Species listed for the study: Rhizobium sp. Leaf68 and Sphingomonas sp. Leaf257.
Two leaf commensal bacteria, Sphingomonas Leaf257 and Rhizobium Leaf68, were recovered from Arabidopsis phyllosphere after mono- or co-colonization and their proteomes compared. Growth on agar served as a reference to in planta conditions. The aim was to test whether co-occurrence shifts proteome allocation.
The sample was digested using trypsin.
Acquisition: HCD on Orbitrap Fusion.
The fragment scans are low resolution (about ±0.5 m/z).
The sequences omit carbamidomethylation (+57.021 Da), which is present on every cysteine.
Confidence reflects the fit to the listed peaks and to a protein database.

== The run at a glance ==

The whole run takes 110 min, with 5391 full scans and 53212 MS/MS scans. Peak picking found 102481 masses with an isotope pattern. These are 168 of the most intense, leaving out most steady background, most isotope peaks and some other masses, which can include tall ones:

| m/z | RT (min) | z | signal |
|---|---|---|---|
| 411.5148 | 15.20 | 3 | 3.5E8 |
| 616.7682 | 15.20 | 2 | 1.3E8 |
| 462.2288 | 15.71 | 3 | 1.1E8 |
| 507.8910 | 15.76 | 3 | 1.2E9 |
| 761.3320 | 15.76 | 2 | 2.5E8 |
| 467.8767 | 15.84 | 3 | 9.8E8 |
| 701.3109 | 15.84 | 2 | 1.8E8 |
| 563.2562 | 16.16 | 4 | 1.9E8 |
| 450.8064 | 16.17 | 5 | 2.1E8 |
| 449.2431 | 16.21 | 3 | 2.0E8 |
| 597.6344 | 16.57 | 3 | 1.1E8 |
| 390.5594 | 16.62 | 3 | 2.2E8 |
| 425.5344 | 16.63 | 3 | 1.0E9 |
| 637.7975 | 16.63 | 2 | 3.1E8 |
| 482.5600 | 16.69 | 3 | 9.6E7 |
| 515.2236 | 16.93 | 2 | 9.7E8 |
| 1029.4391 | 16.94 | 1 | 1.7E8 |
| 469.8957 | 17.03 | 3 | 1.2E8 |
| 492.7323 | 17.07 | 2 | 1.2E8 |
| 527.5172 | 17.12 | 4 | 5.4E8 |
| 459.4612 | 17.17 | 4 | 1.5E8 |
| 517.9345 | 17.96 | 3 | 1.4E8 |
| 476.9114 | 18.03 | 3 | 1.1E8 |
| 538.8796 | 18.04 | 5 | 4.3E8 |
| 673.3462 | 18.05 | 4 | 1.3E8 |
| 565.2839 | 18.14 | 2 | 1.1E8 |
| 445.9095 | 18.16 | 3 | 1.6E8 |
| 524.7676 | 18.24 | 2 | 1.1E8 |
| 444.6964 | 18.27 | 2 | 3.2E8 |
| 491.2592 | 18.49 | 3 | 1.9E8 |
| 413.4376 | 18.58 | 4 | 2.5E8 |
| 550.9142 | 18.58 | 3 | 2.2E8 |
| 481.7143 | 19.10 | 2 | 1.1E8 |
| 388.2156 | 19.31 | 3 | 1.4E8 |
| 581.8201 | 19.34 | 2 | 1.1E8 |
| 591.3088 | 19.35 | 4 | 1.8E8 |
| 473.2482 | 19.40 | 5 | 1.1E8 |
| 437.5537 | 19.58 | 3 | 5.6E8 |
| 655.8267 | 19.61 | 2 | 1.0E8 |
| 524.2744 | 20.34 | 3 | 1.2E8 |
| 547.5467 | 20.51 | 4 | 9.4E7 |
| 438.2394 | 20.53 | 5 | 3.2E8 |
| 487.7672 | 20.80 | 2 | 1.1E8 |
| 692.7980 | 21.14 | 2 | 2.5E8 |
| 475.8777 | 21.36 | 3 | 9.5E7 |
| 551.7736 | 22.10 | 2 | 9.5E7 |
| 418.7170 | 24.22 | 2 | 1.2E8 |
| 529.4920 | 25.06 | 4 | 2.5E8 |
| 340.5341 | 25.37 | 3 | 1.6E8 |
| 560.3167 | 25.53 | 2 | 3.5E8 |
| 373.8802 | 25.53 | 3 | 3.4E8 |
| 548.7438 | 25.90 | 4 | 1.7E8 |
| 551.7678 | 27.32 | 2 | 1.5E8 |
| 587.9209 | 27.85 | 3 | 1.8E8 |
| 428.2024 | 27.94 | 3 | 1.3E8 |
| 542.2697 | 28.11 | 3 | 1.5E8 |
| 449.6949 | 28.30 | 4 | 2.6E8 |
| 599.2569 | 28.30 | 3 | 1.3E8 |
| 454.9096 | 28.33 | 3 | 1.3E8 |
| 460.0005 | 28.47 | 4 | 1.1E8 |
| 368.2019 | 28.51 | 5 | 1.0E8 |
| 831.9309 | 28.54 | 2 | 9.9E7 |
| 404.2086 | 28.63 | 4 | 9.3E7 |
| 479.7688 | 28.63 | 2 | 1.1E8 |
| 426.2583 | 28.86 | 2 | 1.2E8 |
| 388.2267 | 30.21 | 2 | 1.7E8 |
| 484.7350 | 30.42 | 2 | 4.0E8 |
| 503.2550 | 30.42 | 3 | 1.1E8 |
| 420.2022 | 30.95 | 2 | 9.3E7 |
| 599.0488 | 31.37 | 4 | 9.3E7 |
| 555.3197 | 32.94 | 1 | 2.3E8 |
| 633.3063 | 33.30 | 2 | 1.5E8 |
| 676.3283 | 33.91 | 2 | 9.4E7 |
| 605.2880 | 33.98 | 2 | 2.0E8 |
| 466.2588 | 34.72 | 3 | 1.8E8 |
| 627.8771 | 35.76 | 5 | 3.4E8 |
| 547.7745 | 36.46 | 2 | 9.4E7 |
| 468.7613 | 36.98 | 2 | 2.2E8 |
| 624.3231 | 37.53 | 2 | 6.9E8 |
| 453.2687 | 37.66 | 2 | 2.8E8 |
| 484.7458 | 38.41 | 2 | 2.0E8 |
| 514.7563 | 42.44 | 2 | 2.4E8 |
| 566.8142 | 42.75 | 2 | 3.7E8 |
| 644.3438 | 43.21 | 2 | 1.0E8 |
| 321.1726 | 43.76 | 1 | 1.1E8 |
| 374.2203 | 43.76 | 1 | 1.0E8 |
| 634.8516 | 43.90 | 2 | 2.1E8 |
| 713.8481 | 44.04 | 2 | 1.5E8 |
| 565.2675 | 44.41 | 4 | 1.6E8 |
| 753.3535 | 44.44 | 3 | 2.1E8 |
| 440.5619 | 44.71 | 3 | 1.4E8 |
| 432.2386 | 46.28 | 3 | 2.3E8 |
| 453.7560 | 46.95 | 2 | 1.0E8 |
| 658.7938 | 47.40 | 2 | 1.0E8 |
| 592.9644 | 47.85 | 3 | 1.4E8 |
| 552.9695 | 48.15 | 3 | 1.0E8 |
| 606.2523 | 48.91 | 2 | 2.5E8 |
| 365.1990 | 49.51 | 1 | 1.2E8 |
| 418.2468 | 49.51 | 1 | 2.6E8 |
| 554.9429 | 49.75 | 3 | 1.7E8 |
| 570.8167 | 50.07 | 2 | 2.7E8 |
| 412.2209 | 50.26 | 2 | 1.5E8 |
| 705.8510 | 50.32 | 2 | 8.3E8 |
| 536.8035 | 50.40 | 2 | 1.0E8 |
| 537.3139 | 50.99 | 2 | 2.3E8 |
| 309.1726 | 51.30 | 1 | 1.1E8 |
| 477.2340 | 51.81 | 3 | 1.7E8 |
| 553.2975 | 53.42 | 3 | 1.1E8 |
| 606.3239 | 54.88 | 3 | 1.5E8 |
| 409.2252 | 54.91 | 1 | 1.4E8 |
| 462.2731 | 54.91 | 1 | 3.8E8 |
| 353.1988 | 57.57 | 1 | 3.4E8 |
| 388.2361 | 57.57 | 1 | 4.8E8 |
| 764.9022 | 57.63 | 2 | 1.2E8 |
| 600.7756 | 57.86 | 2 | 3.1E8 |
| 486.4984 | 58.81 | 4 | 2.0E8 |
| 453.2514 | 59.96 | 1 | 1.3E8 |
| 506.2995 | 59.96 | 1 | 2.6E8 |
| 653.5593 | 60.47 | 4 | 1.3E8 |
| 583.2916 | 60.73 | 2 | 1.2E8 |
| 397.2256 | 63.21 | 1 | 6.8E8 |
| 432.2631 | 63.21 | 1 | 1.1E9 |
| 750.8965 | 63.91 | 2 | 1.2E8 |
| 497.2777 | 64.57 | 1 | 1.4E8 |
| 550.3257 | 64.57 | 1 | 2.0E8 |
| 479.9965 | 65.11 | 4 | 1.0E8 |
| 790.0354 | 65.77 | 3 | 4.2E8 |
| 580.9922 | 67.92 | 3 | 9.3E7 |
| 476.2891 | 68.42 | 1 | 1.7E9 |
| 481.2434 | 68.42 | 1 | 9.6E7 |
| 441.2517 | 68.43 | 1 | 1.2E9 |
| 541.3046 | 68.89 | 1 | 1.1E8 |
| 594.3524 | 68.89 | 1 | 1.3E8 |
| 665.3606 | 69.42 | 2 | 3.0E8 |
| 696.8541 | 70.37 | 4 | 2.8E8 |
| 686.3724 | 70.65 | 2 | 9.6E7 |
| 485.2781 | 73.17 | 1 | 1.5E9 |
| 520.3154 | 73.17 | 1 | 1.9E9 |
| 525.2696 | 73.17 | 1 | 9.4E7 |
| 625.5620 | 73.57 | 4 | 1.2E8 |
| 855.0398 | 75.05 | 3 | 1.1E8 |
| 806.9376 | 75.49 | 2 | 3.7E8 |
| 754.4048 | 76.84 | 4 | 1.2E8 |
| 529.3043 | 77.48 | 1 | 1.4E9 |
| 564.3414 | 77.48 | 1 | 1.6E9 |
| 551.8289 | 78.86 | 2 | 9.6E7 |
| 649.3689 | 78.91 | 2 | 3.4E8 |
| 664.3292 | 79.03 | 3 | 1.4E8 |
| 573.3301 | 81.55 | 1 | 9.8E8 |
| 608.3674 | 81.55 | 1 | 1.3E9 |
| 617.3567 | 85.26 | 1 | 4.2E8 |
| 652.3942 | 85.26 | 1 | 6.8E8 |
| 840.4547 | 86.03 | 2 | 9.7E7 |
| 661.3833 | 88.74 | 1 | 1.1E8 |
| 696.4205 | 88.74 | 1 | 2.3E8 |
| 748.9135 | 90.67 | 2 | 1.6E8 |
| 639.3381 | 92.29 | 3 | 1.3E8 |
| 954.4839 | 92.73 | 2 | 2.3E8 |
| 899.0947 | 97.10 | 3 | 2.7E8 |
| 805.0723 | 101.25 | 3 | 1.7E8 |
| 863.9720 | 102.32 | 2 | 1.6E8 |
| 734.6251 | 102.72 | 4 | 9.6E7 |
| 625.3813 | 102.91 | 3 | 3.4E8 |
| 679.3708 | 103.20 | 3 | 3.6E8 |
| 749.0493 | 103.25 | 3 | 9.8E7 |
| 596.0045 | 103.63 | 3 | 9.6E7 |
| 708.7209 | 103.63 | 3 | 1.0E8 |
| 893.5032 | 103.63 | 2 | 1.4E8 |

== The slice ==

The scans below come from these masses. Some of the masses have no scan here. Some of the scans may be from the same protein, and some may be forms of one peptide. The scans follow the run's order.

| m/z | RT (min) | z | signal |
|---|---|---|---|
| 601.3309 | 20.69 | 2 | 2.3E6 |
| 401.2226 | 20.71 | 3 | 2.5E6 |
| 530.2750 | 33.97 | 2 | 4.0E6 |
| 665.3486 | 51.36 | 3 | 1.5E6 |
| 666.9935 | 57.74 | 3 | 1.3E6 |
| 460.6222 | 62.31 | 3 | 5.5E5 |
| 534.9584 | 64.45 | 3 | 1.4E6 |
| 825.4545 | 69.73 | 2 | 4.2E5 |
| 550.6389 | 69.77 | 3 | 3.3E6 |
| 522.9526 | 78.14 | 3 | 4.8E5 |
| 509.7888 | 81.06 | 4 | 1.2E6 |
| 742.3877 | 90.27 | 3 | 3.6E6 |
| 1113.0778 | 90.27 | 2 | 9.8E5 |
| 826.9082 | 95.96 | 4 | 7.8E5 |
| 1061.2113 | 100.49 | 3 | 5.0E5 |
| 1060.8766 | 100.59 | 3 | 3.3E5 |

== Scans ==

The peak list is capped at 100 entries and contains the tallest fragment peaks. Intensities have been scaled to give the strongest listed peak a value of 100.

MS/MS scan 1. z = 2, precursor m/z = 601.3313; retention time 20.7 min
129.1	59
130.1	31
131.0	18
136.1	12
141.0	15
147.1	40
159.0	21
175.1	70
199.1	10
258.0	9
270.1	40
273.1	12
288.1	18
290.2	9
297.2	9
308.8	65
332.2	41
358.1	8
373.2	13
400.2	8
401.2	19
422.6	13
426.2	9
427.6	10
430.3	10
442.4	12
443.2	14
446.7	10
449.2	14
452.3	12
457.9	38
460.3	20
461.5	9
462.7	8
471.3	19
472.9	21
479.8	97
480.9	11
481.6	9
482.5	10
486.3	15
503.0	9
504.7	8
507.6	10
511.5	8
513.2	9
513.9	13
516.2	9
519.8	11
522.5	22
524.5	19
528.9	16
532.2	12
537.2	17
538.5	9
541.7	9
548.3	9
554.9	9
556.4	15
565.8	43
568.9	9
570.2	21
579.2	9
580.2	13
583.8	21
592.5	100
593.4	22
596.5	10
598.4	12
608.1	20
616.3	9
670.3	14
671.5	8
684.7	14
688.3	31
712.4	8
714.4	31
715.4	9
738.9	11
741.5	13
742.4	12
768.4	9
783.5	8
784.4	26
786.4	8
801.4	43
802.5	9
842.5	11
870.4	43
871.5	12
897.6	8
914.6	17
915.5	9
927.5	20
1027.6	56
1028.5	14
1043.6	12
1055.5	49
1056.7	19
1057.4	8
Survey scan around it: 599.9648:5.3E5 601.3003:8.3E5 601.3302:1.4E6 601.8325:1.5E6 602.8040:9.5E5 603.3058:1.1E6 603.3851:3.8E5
Plausible peptides:
#1 ASEILRAEGQK [99%]
Protein: Protein QmcA (N4G62_01205, A0ABU5LL38, Sphingomonas sanguinis)
Fragment annotation: y1 at 147.1 | y3 at 332.2 | y5 at 532.2 | y6 at 688.3 | y7 at 801.4 | y8 at 914.6 | y8^2 at 457.9 | y9 at 1043.6 | y9^2 at 522.5 | y10^2 at 565.8 | b2 at 159.0 | b3 at 288.1 | b8 at 870.4 | b9 at 927.5 | b10 at 1055.5 | y1-H2O at 129.1 | y4-H2O at 443.2 | y7-NH3 at 784.4 | b2-H2O at 141.0 | b3-H2O at 270.1 | b4 or y7^2 at 401.2 | b6 or y6-H2O at 670.3 | precursor-H2O^2 at 592.5 | y7 M+1 at 802.5 | b8 M+1 at 871.5 | y8 M+1 at 915.5 | b10 M+1 at 1056.7

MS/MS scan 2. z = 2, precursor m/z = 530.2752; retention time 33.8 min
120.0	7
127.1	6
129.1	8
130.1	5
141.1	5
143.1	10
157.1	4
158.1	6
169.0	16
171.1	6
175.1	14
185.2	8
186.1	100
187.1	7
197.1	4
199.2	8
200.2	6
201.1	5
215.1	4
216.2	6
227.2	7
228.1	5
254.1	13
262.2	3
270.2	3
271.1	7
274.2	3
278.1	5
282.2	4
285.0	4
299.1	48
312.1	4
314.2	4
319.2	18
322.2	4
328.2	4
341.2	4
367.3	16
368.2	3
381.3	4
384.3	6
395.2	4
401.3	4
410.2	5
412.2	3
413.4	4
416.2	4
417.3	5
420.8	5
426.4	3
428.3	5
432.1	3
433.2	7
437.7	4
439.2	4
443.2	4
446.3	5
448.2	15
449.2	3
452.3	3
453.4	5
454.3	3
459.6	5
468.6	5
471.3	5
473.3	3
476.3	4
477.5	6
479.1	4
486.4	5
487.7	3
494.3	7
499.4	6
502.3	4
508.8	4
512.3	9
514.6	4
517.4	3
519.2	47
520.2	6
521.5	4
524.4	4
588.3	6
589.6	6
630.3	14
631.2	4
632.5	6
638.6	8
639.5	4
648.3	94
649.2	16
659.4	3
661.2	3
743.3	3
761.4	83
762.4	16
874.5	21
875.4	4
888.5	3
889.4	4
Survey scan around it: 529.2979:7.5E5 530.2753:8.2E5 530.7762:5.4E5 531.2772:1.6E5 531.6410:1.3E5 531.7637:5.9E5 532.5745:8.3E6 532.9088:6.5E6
Plausible peptides:
#1 ANILEAEGSR [99%]
Protein: Protein QmcA (N4G62_01205, A0ABU5LL38, Sphingomonas sanguinis)
Fragment annotation: y1 at 175.1 | y2 at 262.2 | y3 at 319.2 | y4 at 448.2 | y5 at 519.2 | y6 at 648.3 | y7 at 761.4 | y8 at 874.5 | b2 at 186.1 | b3 at 299.1 | b4 at 412.2 | y1-H2O at 157.1 | y6-H2O at 630.3 | y7-H2O at 743.3 | b2-NH3 at 169.0 | b3-NH3 at 282.2 | b4-NH3 at 395.2 | a3 at 271.1 | a4 at 384.3 | y4 M+1 at 449.2 | y5 M+1 at 520.2 | y6 M+1 at 649.2 | y7 M+1 at 762.4 | y8 M+1 at 875.4

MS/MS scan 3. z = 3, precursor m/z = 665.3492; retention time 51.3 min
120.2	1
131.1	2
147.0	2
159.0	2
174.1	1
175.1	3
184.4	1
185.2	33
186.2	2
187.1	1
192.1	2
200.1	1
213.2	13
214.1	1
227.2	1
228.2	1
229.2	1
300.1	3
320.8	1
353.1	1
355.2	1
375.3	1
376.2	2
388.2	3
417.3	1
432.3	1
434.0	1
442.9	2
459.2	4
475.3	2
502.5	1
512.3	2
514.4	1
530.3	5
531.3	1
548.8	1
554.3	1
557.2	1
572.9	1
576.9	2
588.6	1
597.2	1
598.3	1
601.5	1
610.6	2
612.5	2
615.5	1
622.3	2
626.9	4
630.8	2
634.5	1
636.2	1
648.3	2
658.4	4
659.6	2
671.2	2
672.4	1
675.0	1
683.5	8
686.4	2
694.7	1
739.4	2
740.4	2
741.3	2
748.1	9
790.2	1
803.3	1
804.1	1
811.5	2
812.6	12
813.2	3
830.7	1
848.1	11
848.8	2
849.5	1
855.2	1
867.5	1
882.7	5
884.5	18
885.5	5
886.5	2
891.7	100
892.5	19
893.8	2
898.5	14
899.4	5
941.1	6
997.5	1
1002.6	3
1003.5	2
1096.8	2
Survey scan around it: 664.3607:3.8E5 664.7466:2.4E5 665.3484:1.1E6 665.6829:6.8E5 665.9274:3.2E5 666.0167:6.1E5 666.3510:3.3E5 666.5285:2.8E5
Plausible peptides:
#1 LVSAEELRPDPEQAAAAAR [99%]
Protein: AFG1 family ATPase (HKX05_14790, A0A7Y7QVS9, Sphingomonas sanguinis)
Fragment annotation: y1 at 175.1 | y4 at 388.2 | y5 at 459.2 | y6 at 530.3 | y7 at 658.4 | y9 at 884.5 | y9^2 at 442.9 | y12^2 at 626.9 | y13^2 at 683.5 | y14^2 at 748.1 | y15^2 at 812.6 | y16^2 at 848.1 | y17^2 at 891.7 | y18^2 at 941.1 | b2 at 213.2 | b8 at 898.5 | a2 at 185.2 | y6 M+1 at 531.3 | y9 M+1 at 885.5 | b8 M+1 at 899.4

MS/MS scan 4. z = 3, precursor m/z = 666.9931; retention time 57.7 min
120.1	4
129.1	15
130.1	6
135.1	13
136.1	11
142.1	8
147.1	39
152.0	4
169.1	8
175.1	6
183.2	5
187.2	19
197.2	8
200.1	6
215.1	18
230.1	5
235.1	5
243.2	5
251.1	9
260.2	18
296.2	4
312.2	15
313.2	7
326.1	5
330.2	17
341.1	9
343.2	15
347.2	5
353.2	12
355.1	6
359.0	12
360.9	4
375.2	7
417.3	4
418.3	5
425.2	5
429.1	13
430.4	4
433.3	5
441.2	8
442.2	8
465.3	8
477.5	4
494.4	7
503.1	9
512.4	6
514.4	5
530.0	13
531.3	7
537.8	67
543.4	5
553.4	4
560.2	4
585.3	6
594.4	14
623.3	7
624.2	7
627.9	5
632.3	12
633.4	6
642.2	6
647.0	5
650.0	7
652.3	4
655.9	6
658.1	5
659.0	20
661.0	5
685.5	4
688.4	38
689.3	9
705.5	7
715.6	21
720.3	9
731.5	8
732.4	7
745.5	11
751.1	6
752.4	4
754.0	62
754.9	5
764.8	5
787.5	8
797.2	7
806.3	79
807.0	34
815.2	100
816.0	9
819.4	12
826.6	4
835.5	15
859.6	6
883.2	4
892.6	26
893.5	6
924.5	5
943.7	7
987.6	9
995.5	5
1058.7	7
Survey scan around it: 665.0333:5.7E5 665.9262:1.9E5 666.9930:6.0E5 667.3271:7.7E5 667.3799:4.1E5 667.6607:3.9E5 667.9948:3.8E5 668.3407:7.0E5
Plausible peptides:
#1 LTDYPVEDAAHVPSEDLK [99%]
Protein: AFG1 family ATPase (HKX05_14790, A0A7Y7QVS9, Sphingomonas sanguinis)
Fragment annotation: y1 at 147.1 | y2 at 260.2 | y3 at 375.2 | y6 at 688.4 | y7 at 787.5 | y8 at 924.5 | y9 at 995.5 | y12^2 at 655.9 | y14^2 at 754.0 | y15^2 at 835.5 | b2 at 215.1 | b3 at 330.2 | y1-H2O at 129.1 | y2-NH3 at 243.2 | b2-H2O at 197.2 | b3-H2O at 312.2 | a2 at 187.2 | b9^2 or y14^3 at 503.1 | immonium Y at 136.1

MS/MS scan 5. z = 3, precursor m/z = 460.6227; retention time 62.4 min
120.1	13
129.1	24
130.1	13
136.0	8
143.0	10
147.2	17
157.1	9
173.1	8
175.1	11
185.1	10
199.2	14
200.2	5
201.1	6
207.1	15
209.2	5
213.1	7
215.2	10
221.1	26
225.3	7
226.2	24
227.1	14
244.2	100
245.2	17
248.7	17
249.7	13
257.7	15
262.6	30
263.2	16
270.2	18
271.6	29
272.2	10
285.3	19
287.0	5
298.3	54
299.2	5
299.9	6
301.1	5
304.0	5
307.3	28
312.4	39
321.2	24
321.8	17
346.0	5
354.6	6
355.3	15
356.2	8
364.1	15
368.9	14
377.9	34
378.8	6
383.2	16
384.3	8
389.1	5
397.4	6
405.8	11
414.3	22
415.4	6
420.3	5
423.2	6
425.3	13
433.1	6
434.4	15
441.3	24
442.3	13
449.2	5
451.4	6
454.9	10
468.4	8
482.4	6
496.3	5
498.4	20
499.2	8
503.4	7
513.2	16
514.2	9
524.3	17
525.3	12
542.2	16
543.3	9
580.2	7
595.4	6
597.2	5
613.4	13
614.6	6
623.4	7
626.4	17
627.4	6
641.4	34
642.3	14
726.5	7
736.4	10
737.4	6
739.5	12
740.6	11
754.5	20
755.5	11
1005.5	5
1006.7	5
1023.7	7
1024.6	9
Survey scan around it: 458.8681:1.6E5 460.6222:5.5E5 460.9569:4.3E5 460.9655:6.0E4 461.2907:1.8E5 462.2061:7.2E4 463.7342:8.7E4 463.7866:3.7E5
Plausible peptides:
#1 RFHTVILVGIPK [99%]
Protein: AFG1 family ATPase (HKX05_14790, A0A7Y7QVS9, Sphingomonas sanguinis)
Fragment annotation: y1 at 147.2 | y2 at 244.2 | y4 at 414.3 | y5 at 513.2 | y6 at 626.4 | y7 at 739.5 | b3 at 441.3 | b3^2 at 221.1 | b4 at 542.2 | b5 at 641.4 | b5^2 at 321.2 | b6 at 754.5 | b6^2 at 377.9 | b7^2 at 434.4 | b9 at 1023.7 | y2-H2O at 226.2 | y4-NH3 at 397.4 | y5-NH3 at 496.3 | b4-H2O at 524.3 | b5-H2O at 623.4 | b6-H2O at 736.4 | b6-H2O^2 at 368.9 | b7-H2O^2 at 425.3 | b9-NH3 at 1006.7 | b9-H2O^2 at 503.4 | a5 at 613.4 | a1 or y1-H2O at 129.1 | precursor-H2O^3 at 454.9 | immonium F at 120.1 | y4 M+1 at 415.4 | y6 M+1 at 627.4 | b5 M+1 at 642.3 | b6 M+1 at 755.5

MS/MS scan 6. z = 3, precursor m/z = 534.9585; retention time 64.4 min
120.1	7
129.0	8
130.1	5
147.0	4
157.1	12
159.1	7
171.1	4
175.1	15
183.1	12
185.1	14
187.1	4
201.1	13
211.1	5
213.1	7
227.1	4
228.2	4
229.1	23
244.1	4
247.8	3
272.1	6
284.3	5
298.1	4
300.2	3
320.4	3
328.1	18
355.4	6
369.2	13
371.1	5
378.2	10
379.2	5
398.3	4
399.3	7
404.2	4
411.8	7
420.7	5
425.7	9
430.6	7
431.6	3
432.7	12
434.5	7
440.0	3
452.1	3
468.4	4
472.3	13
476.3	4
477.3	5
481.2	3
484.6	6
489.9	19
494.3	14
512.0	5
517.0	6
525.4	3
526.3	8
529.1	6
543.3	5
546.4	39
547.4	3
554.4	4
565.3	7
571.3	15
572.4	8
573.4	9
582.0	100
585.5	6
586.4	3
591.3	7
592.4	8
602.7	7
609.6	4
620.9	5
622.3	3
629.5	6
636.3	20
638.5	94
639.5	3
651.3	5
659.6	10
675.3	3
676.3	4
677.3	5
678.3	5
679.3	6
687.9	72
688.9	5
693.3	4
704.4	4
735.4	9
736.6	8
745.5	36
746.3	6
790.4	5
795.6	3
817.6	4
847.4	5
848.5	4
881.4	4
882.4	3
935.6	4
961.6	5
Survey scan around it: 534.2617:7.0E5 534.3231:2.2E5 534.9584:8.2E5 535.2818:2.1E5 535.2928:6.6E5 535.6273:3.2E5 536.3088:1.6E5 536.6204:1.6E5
Plausible peptides:
#1 LDVLALNGPTDYRR [99%]
Protein: AFG1 family ATPase (HKX05_14790, A0A7Y7QVS9, Sphingomonas sanguinis)
Fragment annotation: y1 at 175.1 | y3 at 494.3 | y7^2 at 432.7 | y8^2 at 489.9 | y9^2 at 546.4 | y10^2 at 582.0 | y11^2 at 638.5 | y12^2 at 687.9 | y13^2 at 745.5 | b2 at 229.1 | b3 at 328.1 | y1-H2O at 157.1 | a2 at 201.1

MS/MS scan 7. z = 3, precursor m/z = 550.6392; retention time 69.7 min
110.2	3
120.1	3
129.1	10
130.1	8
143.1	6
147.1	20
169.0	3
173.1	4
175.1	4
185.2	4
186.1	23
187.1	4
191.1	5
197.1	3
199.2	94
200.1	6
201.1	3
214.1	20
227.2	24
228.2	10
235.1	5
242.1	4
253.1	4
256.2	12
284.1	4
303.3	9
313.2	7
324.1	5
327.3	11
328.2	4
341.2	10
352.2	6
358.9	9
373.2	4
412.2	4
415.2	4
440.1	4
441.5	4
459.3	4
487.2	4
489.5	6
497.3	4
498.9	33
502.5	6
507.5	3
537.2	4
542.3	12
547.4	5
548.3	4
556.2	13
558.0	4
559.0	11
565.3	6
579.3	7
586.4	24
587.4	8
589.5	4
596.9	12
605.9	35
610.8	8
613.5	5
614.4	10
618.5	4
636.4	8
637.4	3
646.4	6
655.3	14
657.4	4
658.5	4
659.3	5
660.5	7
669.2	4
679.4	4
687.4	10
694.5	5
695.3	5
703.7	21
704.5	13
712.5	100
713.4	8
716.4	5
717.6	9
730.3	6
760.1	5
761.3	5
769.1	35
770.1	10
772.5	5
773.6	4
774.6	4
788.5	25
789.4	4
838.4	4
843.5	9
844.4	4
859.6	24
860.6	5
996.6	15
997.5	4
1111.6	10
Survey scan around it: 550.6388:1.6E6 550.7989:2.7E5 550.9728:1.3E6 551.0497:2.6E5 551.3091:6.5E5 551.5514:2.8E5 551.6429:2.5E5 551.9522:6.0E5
Plausible peptides:
#1 LLNVVDHATTPWGVK [99%]
Protein: Protein QmcA (N4G62_01205, A0ABU5LL38, Sphingomonas sanguinis)
Fragment annotation: y1 at 147.1 | y3 at 303.3 | y4 at 489.5 | y5 at 586.4 | y6 at 687.4 | y7 at 788.5 | y8 at 859.6 | y9 at 996.6 | y9^2 at 498.9 | y10 at 1111.6 | y10^2 at 556.2 | y11^2 at 605.9 | y12^2 at 655.3 | y13^2 at 712.5 | y14^2 at 769.1 | b2 at 227.2 | b3 at 341.2 | y1-H2O at 129.1 | y11-H2O^2 at 596.9 | b6-H2O at 636.4 | a2 at 199.2 | a3 at 313.2 | immonium H at 110.2 | y5 M+1 at 587.4 | y7 M+1 at 789.4 | y8 M+1 at 860.6 | y9 M+1 at 997.5

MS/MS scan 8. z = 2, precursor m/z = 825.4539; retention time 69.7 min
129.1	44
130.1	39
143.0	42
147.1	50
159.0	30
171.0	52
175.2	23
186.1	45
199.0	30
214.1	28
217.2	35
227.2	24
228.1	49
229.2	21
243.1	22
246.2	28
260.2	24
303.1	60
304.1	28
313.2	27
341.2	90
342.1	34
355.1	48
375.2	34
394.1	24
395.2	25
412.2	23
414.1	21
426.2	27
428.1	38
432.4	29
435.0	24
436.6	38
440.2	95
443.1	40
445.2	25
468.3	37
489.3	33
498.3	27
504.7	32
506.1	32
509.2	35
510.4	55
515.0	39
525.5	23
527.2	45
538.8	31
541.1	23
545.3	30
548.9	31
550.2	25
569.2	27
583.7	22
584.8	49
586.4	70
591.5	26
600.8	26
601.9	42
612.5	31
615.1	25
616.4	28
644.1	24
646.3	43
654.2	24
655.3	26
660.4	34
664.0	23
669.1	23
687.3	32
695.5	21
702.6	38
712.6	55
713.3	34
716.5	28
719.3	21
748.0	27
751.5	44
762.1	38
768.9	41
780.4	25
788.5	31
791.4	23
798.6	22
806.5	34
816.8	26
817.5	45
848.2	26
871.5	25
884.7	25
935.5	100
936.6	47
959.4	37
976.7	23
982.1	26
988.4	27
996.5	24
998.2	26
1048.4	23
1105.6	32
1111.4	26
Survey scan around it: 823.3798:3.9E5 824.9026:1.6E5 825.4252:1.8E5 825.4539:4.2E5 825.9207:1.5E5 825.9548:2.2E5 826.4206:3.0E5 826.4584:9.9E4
The same neutral mass as scan 7, in a different charge state and at about the same time. The peaks in common include that scan's y5, y6, y7, y9, y10, y12^2, y13^2 and y14^2.
Plausible peptides:
#1 LLNVVDHATTPWGVK [99%]
Protein: Protein QmcA (N4G62_01205, A0ABU5LL38, Sphingomonas sanguinis)
Fragment annotation: y1 at 147.1 | y2 at 246.2 | y3 at 303.1 | y4 at 489.3 | y5 at 586.4 | y6 at 687.3 | y7 at 788.5 | y9 at 996.5 | y10 at 1111.4 | y12^2 at 655.3 | y13^2 at 712.6 | y14^2 at 768.9 | b2 at 227.2 | b3 at 341.2 | b4 at 440.2 | b7 at 791.4 | y1-H2O at 129.1 | a3 at 313.2 | a4 at 412.2 | immonium W at 159.0

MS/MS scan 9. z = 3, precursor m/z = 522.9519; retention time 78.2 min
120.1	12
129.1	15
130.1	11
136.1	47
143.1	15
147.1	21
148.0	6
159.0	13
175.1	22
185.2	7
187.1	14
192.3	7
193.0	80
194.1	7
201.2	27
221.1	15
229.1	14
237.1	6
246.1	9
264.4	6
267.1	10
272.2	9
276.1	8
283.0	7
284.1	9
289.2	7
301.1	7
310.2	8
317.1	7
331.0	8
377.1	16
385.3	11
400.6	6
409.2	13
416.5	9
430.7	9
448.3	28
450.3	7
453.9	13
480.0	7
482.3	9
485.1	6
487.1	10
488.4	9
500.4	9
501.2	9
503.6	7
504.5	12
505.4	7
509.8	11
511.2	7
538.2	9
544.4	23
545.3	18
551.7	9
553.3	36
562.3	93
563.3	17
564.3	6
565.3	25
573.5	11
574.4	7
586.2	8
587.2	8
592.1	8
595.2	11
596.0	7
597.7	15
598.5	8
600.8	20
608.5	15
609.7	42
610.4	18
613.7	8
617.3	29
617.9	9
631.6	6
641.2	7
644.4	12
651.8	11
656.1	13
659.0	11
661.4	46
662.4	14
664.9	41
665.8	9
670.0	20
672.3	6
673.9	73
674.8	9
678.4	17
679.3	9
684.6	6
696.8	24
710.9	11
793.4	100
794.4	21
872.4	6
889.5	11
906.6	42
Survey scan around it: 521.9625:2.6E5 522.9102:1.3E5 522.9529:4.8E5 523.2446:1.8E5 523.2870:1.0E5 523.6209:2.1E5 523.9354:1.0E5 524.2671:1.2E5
Plausible peptides:
#1 DIRPPVDIVNAMAR [99%]
Protein: Protein QmcA (N4G62_01205, A0ABU5LL38, Sphingomonas sanguinis)
Fragment annotation: y1 at 175.1 | y2 at 246.1 | y3 at 377.1 | y4 at 448.3 | y5 at 562.3 | y6 at 661.4 | y12^2 at 670.0 | b3 at 385.3 | b3^2 at 193.0 | b4 at 482.3 | b6 at 678.4 | b7 at 793.4 | b8 at 906.6 | b8^2 at 453.9 | b11^2 at 596.0 | b13^2 at 696.8 | a2 at 201.2 | y8 or b8-NH3 at 889.5 | y5 M+1 at 563.3 | y6 M+1 at 662.4 | b6 M+1 at 679.3 | b7 M+1 at 794.4

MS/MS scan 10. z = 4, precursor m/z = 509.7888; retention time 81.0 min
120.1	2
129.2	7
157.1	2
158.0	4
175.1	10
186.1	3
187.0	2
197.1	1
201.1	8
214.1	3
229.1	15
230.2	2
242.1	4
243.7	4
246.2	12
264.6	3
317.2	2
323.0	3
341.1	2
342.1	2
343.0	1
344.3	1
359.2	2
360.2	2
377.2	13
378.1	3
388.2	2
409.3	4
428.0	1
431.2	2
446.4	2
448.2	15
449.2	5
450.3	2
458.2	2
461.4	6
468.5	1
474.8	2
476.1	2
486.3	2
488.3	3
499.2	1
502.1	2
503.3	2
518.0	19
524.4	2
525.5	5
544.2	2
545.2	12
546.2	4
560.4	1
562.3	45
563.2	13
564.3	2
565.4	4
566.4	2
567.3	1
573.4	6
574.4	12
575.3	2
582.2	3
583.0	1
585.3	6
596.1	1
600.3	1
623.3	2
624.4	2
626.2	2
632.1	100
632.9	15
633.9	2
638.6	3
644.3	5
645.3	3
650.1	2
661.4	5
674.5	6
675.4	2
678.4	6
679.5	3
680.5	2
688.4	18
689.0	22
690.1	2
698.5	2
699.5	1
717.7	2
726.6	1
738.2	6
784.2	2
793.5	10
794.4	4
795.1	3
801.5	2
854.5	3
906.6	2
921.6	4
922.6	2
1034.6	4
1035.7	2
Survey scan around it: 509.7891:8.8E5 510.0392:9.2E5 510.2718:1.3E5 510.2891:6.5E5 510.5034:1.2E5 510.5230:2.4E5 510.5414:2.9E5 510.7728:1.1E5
Compared with scan 9, this peptide measures about 469.29 Da heavier. Shared peaks include scan 9's y1, y2, y3, y4, y5 and y6. Shifted by that mass, divided by the ion's charge: that scan's b3 to 854.5 (b7 here), b8^2 to 688.4 (b12^2 here).
Plausible peptides:
#1 VEIKDIRPPVDIVNAMAR [99%]
Protein: Protein QmcA (N4G62_01205, A0ABU5LL38, Sphingomonas sanguinis)
Fragment annotation: y1 at 175.1 | y2 at 246.2 | y3 at 377.2 | y4 at 448.2 | y5 at 562.3 | y6 at 661.4 | b2 at 229.1 | b3 at 342.1 | b5 at 585.3 | b6 at 698.5 | b7 at 854.5 | b10^2 at 574.4 | b11^2 at 632.1 | b12^2 at 688.4 | b14^2 at 795.1 | y5-NH3 at 545.2 | y6-NH3 at 644.3 | a2 at 201.1 | y3 M+1 at 378.1 | y4 M+1 at 449.2 | y5-NH3 M+1 at 546.2 | y5 M+1 at 563.2 | y6-NH3 M+1 at 645.3

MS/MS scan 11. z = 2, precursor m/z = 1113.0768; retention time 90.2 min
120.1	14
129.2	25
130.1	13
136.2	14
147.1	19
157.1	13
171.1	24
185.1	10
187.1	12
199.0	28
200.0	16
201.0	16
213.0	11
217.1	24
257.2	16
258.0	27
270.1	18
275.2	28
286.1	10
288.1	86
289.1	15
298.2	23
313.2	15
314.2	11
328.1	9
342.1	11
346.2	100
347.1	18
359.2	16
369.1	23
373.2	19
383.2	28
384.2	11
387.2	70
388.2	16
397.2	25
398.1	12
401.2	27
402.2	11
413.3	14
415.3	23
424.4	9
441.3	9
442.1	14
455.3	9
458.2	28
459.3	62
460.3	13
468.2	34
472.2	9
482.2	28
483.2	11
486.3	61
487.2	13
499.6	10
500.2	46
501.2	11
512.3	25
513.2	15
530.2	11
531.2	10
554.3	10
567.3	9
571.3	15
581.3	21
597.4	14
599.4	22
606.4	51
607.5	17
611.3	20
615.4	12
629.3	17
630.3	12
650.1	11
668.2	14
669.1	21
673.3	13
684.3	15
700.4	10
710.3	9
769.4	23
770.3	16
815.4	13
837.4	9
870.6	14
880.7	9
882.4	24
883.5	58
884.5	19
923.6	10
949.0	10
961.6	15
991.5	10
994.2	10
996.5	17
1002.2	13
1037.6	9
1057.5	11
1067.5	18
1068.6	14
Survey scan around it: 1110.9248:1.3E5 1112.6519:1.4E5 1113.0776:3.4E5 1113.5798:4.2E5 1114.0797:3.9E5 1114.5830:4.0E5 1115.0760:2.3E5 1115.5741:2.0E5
Plausible peptides:
#1 VVSEAIESGGTQAINYFIAQK [99%]
Protein: Protein QmcA (N4G62_01205, A0ABU5LL38, Sphingomonas sanguinis)
Fragment annotation: y1 at 147.1 | y2 at 275.2 | y3 at 346.2 | y4 at 459.3 | y5 at 606.4 | y6 at 769.4 | y7 at 883.5 | y8 at 996.5 | y9 at 1067.5 | y16^2 at 870.6 | b3 at 286.1 | b4 at 415.3 | b5 at 486.3 | b6 at 599.4 | b8 at 815.4 | y2-H2O at 257.2 | y4-H2O at 441.3 | b4-H2O at 397.2 | b5-H2O at 468.2 | b6-H2O at 581.3 | b7-H2O at 710.3 | a2 at 171.1 | a4 at 387.2 | a5 at 458.2 | a6 at 571.3 | a7 at 700.4 | immonium F at 120.1 | immonium Y at 136.2 | y4 M+1 at 460.3 | b5 M+1 at 487.2 | y5 M+1 at 607.5 | y7 M+1 at 884.5 | y9 M+1 at 1068.6

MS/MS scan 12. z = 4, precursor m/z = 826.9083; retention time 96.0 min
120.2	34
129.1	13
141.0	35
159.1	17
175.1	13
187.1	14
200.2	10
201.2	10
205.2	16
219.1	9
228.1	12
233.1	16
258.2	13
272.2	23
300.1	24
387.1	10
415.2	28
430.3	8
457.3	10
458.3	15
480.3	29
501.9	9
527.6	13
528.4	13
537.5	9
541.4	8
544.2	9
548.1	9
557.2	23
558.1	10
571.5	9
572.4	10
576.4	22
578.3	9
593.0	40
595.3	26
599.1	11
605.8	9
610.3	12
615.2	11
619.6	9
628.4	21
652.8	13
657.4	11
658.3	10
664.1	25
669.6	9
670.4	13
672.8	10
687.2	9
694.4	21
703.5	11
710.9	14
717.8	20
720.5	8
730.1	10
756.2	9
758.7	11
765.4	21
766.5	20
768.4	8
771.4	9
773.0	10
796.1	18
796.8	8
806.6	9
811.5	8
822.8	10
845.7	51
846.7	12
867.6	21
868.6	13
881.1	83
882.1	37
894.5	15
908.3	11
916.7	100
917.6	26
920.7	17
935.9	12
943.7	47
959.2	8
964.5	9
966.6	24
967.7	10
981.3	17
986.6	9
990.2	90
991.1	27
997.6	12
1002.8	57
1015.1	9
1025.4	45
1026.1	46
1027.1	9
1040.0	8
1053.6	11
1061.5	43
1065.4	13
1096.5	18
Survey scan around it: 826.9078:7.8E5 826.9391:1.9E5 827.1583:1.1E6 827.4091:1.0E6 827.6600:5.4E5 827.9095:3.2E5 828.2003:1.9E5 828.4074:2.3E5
Plausible peptides:
#1 IWDIEKEAQAAAFAAVRPGEPCEAVDYAAR [99%]
Protein: Xaa-Pro peptidase family protein (N4G62_17820, A0ABU5LVD6, Sphingomonas sanguinis)
Fragment annotation: y1 at 175.1 | y4 at 480.3 | y5 at 595.3 | y6 at 694.4 | y7 at 765.4 | y8 at 894.5 | y15^2 at 845.7 | y16^2 at 881.1 | y17^2 at 916.7 | y18^2 at 990.2 | y19^2 at 1025.4 | y20^2 at 1061.5 | y28^3 at 1002.8 | b2 at 300.1 | b3 at 415.2 | b4 at 528.4 | b5 at 657.4 | b10^2 at 593.0 | b11^2 at 628.4 | b14^2 at 773.0 | a2 at 272.2 | a3 at 387.1 | y21^2 or b9-NH3 at 1096.5 | immonium F at 120.2 | immonium W at 159.1

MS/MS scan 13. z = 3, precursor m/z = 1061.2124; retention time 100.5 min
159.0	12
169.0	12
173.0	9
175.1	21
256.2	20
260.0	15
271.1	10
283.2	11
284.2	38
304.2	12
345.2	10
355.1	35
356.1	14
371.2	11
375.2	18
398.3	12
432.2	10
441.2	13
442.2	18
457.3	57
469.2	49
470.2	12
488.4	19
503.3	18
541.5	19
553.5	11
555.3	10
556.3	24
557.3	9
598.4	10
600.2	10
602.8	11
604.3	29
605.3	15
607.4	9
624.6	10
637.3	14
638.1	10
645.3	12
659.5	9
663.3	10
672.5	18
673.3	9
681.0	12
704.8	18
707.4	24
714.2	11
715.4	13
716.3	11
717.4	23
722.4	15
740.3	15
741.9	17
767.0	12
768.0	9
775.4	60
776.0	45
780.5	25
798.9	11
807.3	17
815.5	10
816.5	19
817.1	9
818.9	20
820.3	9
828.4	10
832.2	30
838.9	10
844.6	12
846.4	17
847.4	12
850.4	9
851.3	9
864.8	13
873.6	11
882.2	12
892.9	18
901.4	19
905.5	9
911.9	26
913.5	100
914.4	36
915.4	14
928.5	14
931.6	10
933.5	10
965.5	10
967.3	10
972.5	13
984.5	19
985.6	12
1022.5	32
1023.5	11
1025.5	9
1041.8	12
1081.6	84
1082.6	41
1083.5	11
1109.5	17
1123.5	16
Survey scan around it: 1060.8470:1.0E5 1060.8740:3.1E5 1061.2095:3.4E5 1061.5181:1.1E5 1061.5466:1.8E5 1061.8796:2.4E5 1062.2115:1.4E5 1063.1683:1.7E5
Plausible peptides:
#1 AGMIGGSTAERELASLSPWANPAPVITAQER isolated at M+1 [99%]
Protein: Xaa-Pro peptidase family protein (N4G62_17820, A0ABU5LVD6, Sphingomonas sanguinis)
Fragment annotation: y1 at 175.1 | y2 at 304.2 | y3 at 432.2 | y4 at 503.3 | y5 at 604.3 | y6 at 717.4 | y7 at 816.5 | y8 at 913.5 | y8^2 at 457.3 | y9 at 984.5 | y10 at 1081.6 | y14^2 at 775.4 | y15^2 at 818.9 | b3 at 260.0 | b13^2 at 637.3 | b4-H2O at 355.1 | b6-H2O at 469.2 | a4 at 345.2 | immonium W at 159.0 | b6-H2O M+1 at 470.2 | y5 M+1 at 605.3 | y8 M+1 at 914.4 | y9 M+1 at 985.6 | y10 M+1 at 1082.6

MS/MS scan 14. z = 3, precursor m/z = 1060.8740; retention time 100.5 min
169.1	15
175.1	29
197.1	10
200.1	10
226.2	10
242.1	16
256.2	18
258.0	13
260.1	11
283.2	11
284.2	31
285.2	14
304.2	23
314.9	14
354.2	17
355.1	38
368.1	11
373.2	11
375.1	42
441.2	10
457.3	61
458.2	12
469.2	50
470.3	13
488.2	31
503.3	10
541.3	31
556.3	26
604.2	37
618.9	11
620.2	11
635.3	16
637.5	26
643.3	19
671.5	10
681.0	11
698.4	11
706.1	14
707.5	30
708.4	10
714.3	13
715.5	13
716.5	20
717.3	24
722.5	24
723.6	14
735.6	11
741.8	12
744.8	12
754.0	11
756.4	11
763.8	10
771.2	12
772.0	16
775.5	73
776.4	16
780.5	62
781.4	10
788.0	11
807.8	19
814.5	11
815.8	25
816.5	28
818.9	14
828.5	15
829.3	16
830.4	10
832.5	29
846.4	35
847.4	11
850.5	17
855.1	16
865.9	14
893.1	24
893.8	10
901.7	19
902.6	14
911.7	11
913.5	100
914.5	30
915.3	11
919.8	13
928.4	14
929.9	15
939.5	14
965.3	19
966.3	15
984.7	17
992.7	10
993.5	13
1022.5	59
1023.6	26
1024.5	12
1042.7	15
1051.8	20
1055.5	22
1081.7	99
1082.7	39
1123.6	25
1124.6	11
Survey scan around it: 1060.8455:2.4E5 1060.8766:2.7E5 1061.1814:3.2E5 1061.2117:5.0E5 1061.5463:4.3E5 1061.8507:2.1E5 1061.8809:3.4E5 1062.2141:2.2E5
Plausible peptides:
#1 AGMIGGSTAERELASLSPWANPAPVITAQER [99%]
Protein: Xaa-Pro peptidase family protein (N4G62_17820, A0ABU5LVD6, Sphingomonas sanguinis)
Fragment annotation: y1 at 175.1 | y2 at 304.2 | y4 at 503.3 | y5 at 604.2 | y6 at 717.3 | y7 at 816.5 | y8 at 913.5 | y8^2 at 457.3 | y10 at 1081.7 | y10^2 at 541.3 | y14^2 at 775.5 | y15^2 at 818.9 | b3 at 260.1 | b4 at 373.2 | b13^2 at 637.5 | b15^2 at 716.5 | b20^2 at 993.5 | b3-H2O at 242.1 | b7-H2O at 556.3 | b15-H2O^2 at 707.5 | y9 or b20-H2O^2 at 984.7 | y8 M+1 at 914.5 | y10 M+1 at 1082.7

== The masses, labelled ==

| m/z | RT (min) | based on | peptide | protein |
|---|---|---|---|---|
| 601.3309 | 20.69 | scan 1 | ASEILRAEGQK | Protein QmcA (A0ABU5LL38) |
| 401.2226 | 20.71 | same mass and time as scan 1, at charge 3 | ASEILRAEGQK | Protein QmcA (A0ABU5LL38) |
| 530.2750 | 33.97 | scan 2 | ANILEAEGSR | Protein QmcA (A0ABU5LL38) |
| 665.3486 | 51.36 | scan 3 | LVSAEELRPDPEQAAAAAR | AFG1 family ATPase (A0A7Y7QVS9) |
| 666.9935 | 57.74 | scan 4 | LTDYPVEDAAHVPSEDLK | AFG1 family ATPase (A0A7Y7QVS9) |
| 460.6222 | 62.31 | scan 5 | RFHTVILVGIPK | AFG1 family ATPase (A0A7Y7QVS9) |
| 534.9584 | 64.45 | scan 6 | LDVLALNGPTDYRR | AFG1 family ATPase (A0A7Y7QVS9) |
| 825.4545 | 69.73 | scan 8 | LLNVVDHATTPWGVK | Protein QmcA (A0ABU5LL38) |
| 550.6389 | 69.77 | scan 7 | LLNVVDHATTPWGVK | Protein QmcA (A0ABU5LL38) |
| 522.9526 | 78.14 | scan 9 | DIRPPVDIVNAMAR | Protein QmcA (A0ABU5LL38) |
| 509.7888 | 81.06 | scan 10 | VEIKDIRPPVDIVNAMAR | Protein QmcA (A0ABU5LL38) |
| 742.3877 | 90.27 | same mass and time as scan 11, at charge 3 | VVSEAIESGGTQAINYFIAQK | Protein QmcA (A0ABU5LL38) |
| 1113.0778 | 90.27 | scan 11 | VVSEAIESGGTQAINYFIAQK | Protein QmcA (A0ABU5LL38) |
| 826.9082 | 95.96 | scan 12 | IWDIEKEAQAAAFAAVRPGEPCEAVDYAAR | Xaa-Pro peptidase family protein (A0ABU5LVD6) |
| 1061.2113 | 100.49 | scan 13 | AGMIGGSTAERELASLSPWANPAPVITAQER isolated at M+1 | Xaa-Pro peptidase family protein (A0ABU5LVD6) |
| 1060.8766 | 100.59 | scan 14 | AGMIGGSTAERELASLSPWANPAPVITAQER | Xaa-Pro peptidase family protein (A0ABU5LVD6) |

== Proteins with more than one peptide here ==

- Scans 1, 2, 7, 8, 9, 10 and 11: 6 peptides of Protein QmcA (N4G62_01205, A0ABU5LL38, Sphingomonas sanguinis). These scans cover residues 140-154, 158-175, 185-205 and 239-259 of its 327 residues.
- Scans 3, 4, 5 and 6: 4 peptides of AFG1 family ATPase (HKX05_14790, A0A7Y7QVS9, Sphingomonas sanguinis). These scans cover residues 11-29, 194-207, 235-252 and 291-302 of its 378 residues.
- Scans 12, 13 and 14: 2 peptides of Xaa-Pro peptidase family protein (N4G62_17820, A0ABU5LVD6, Sphingomonas sanguinis). These scans cover residues 2-32 and 281-310 of its 400 residues.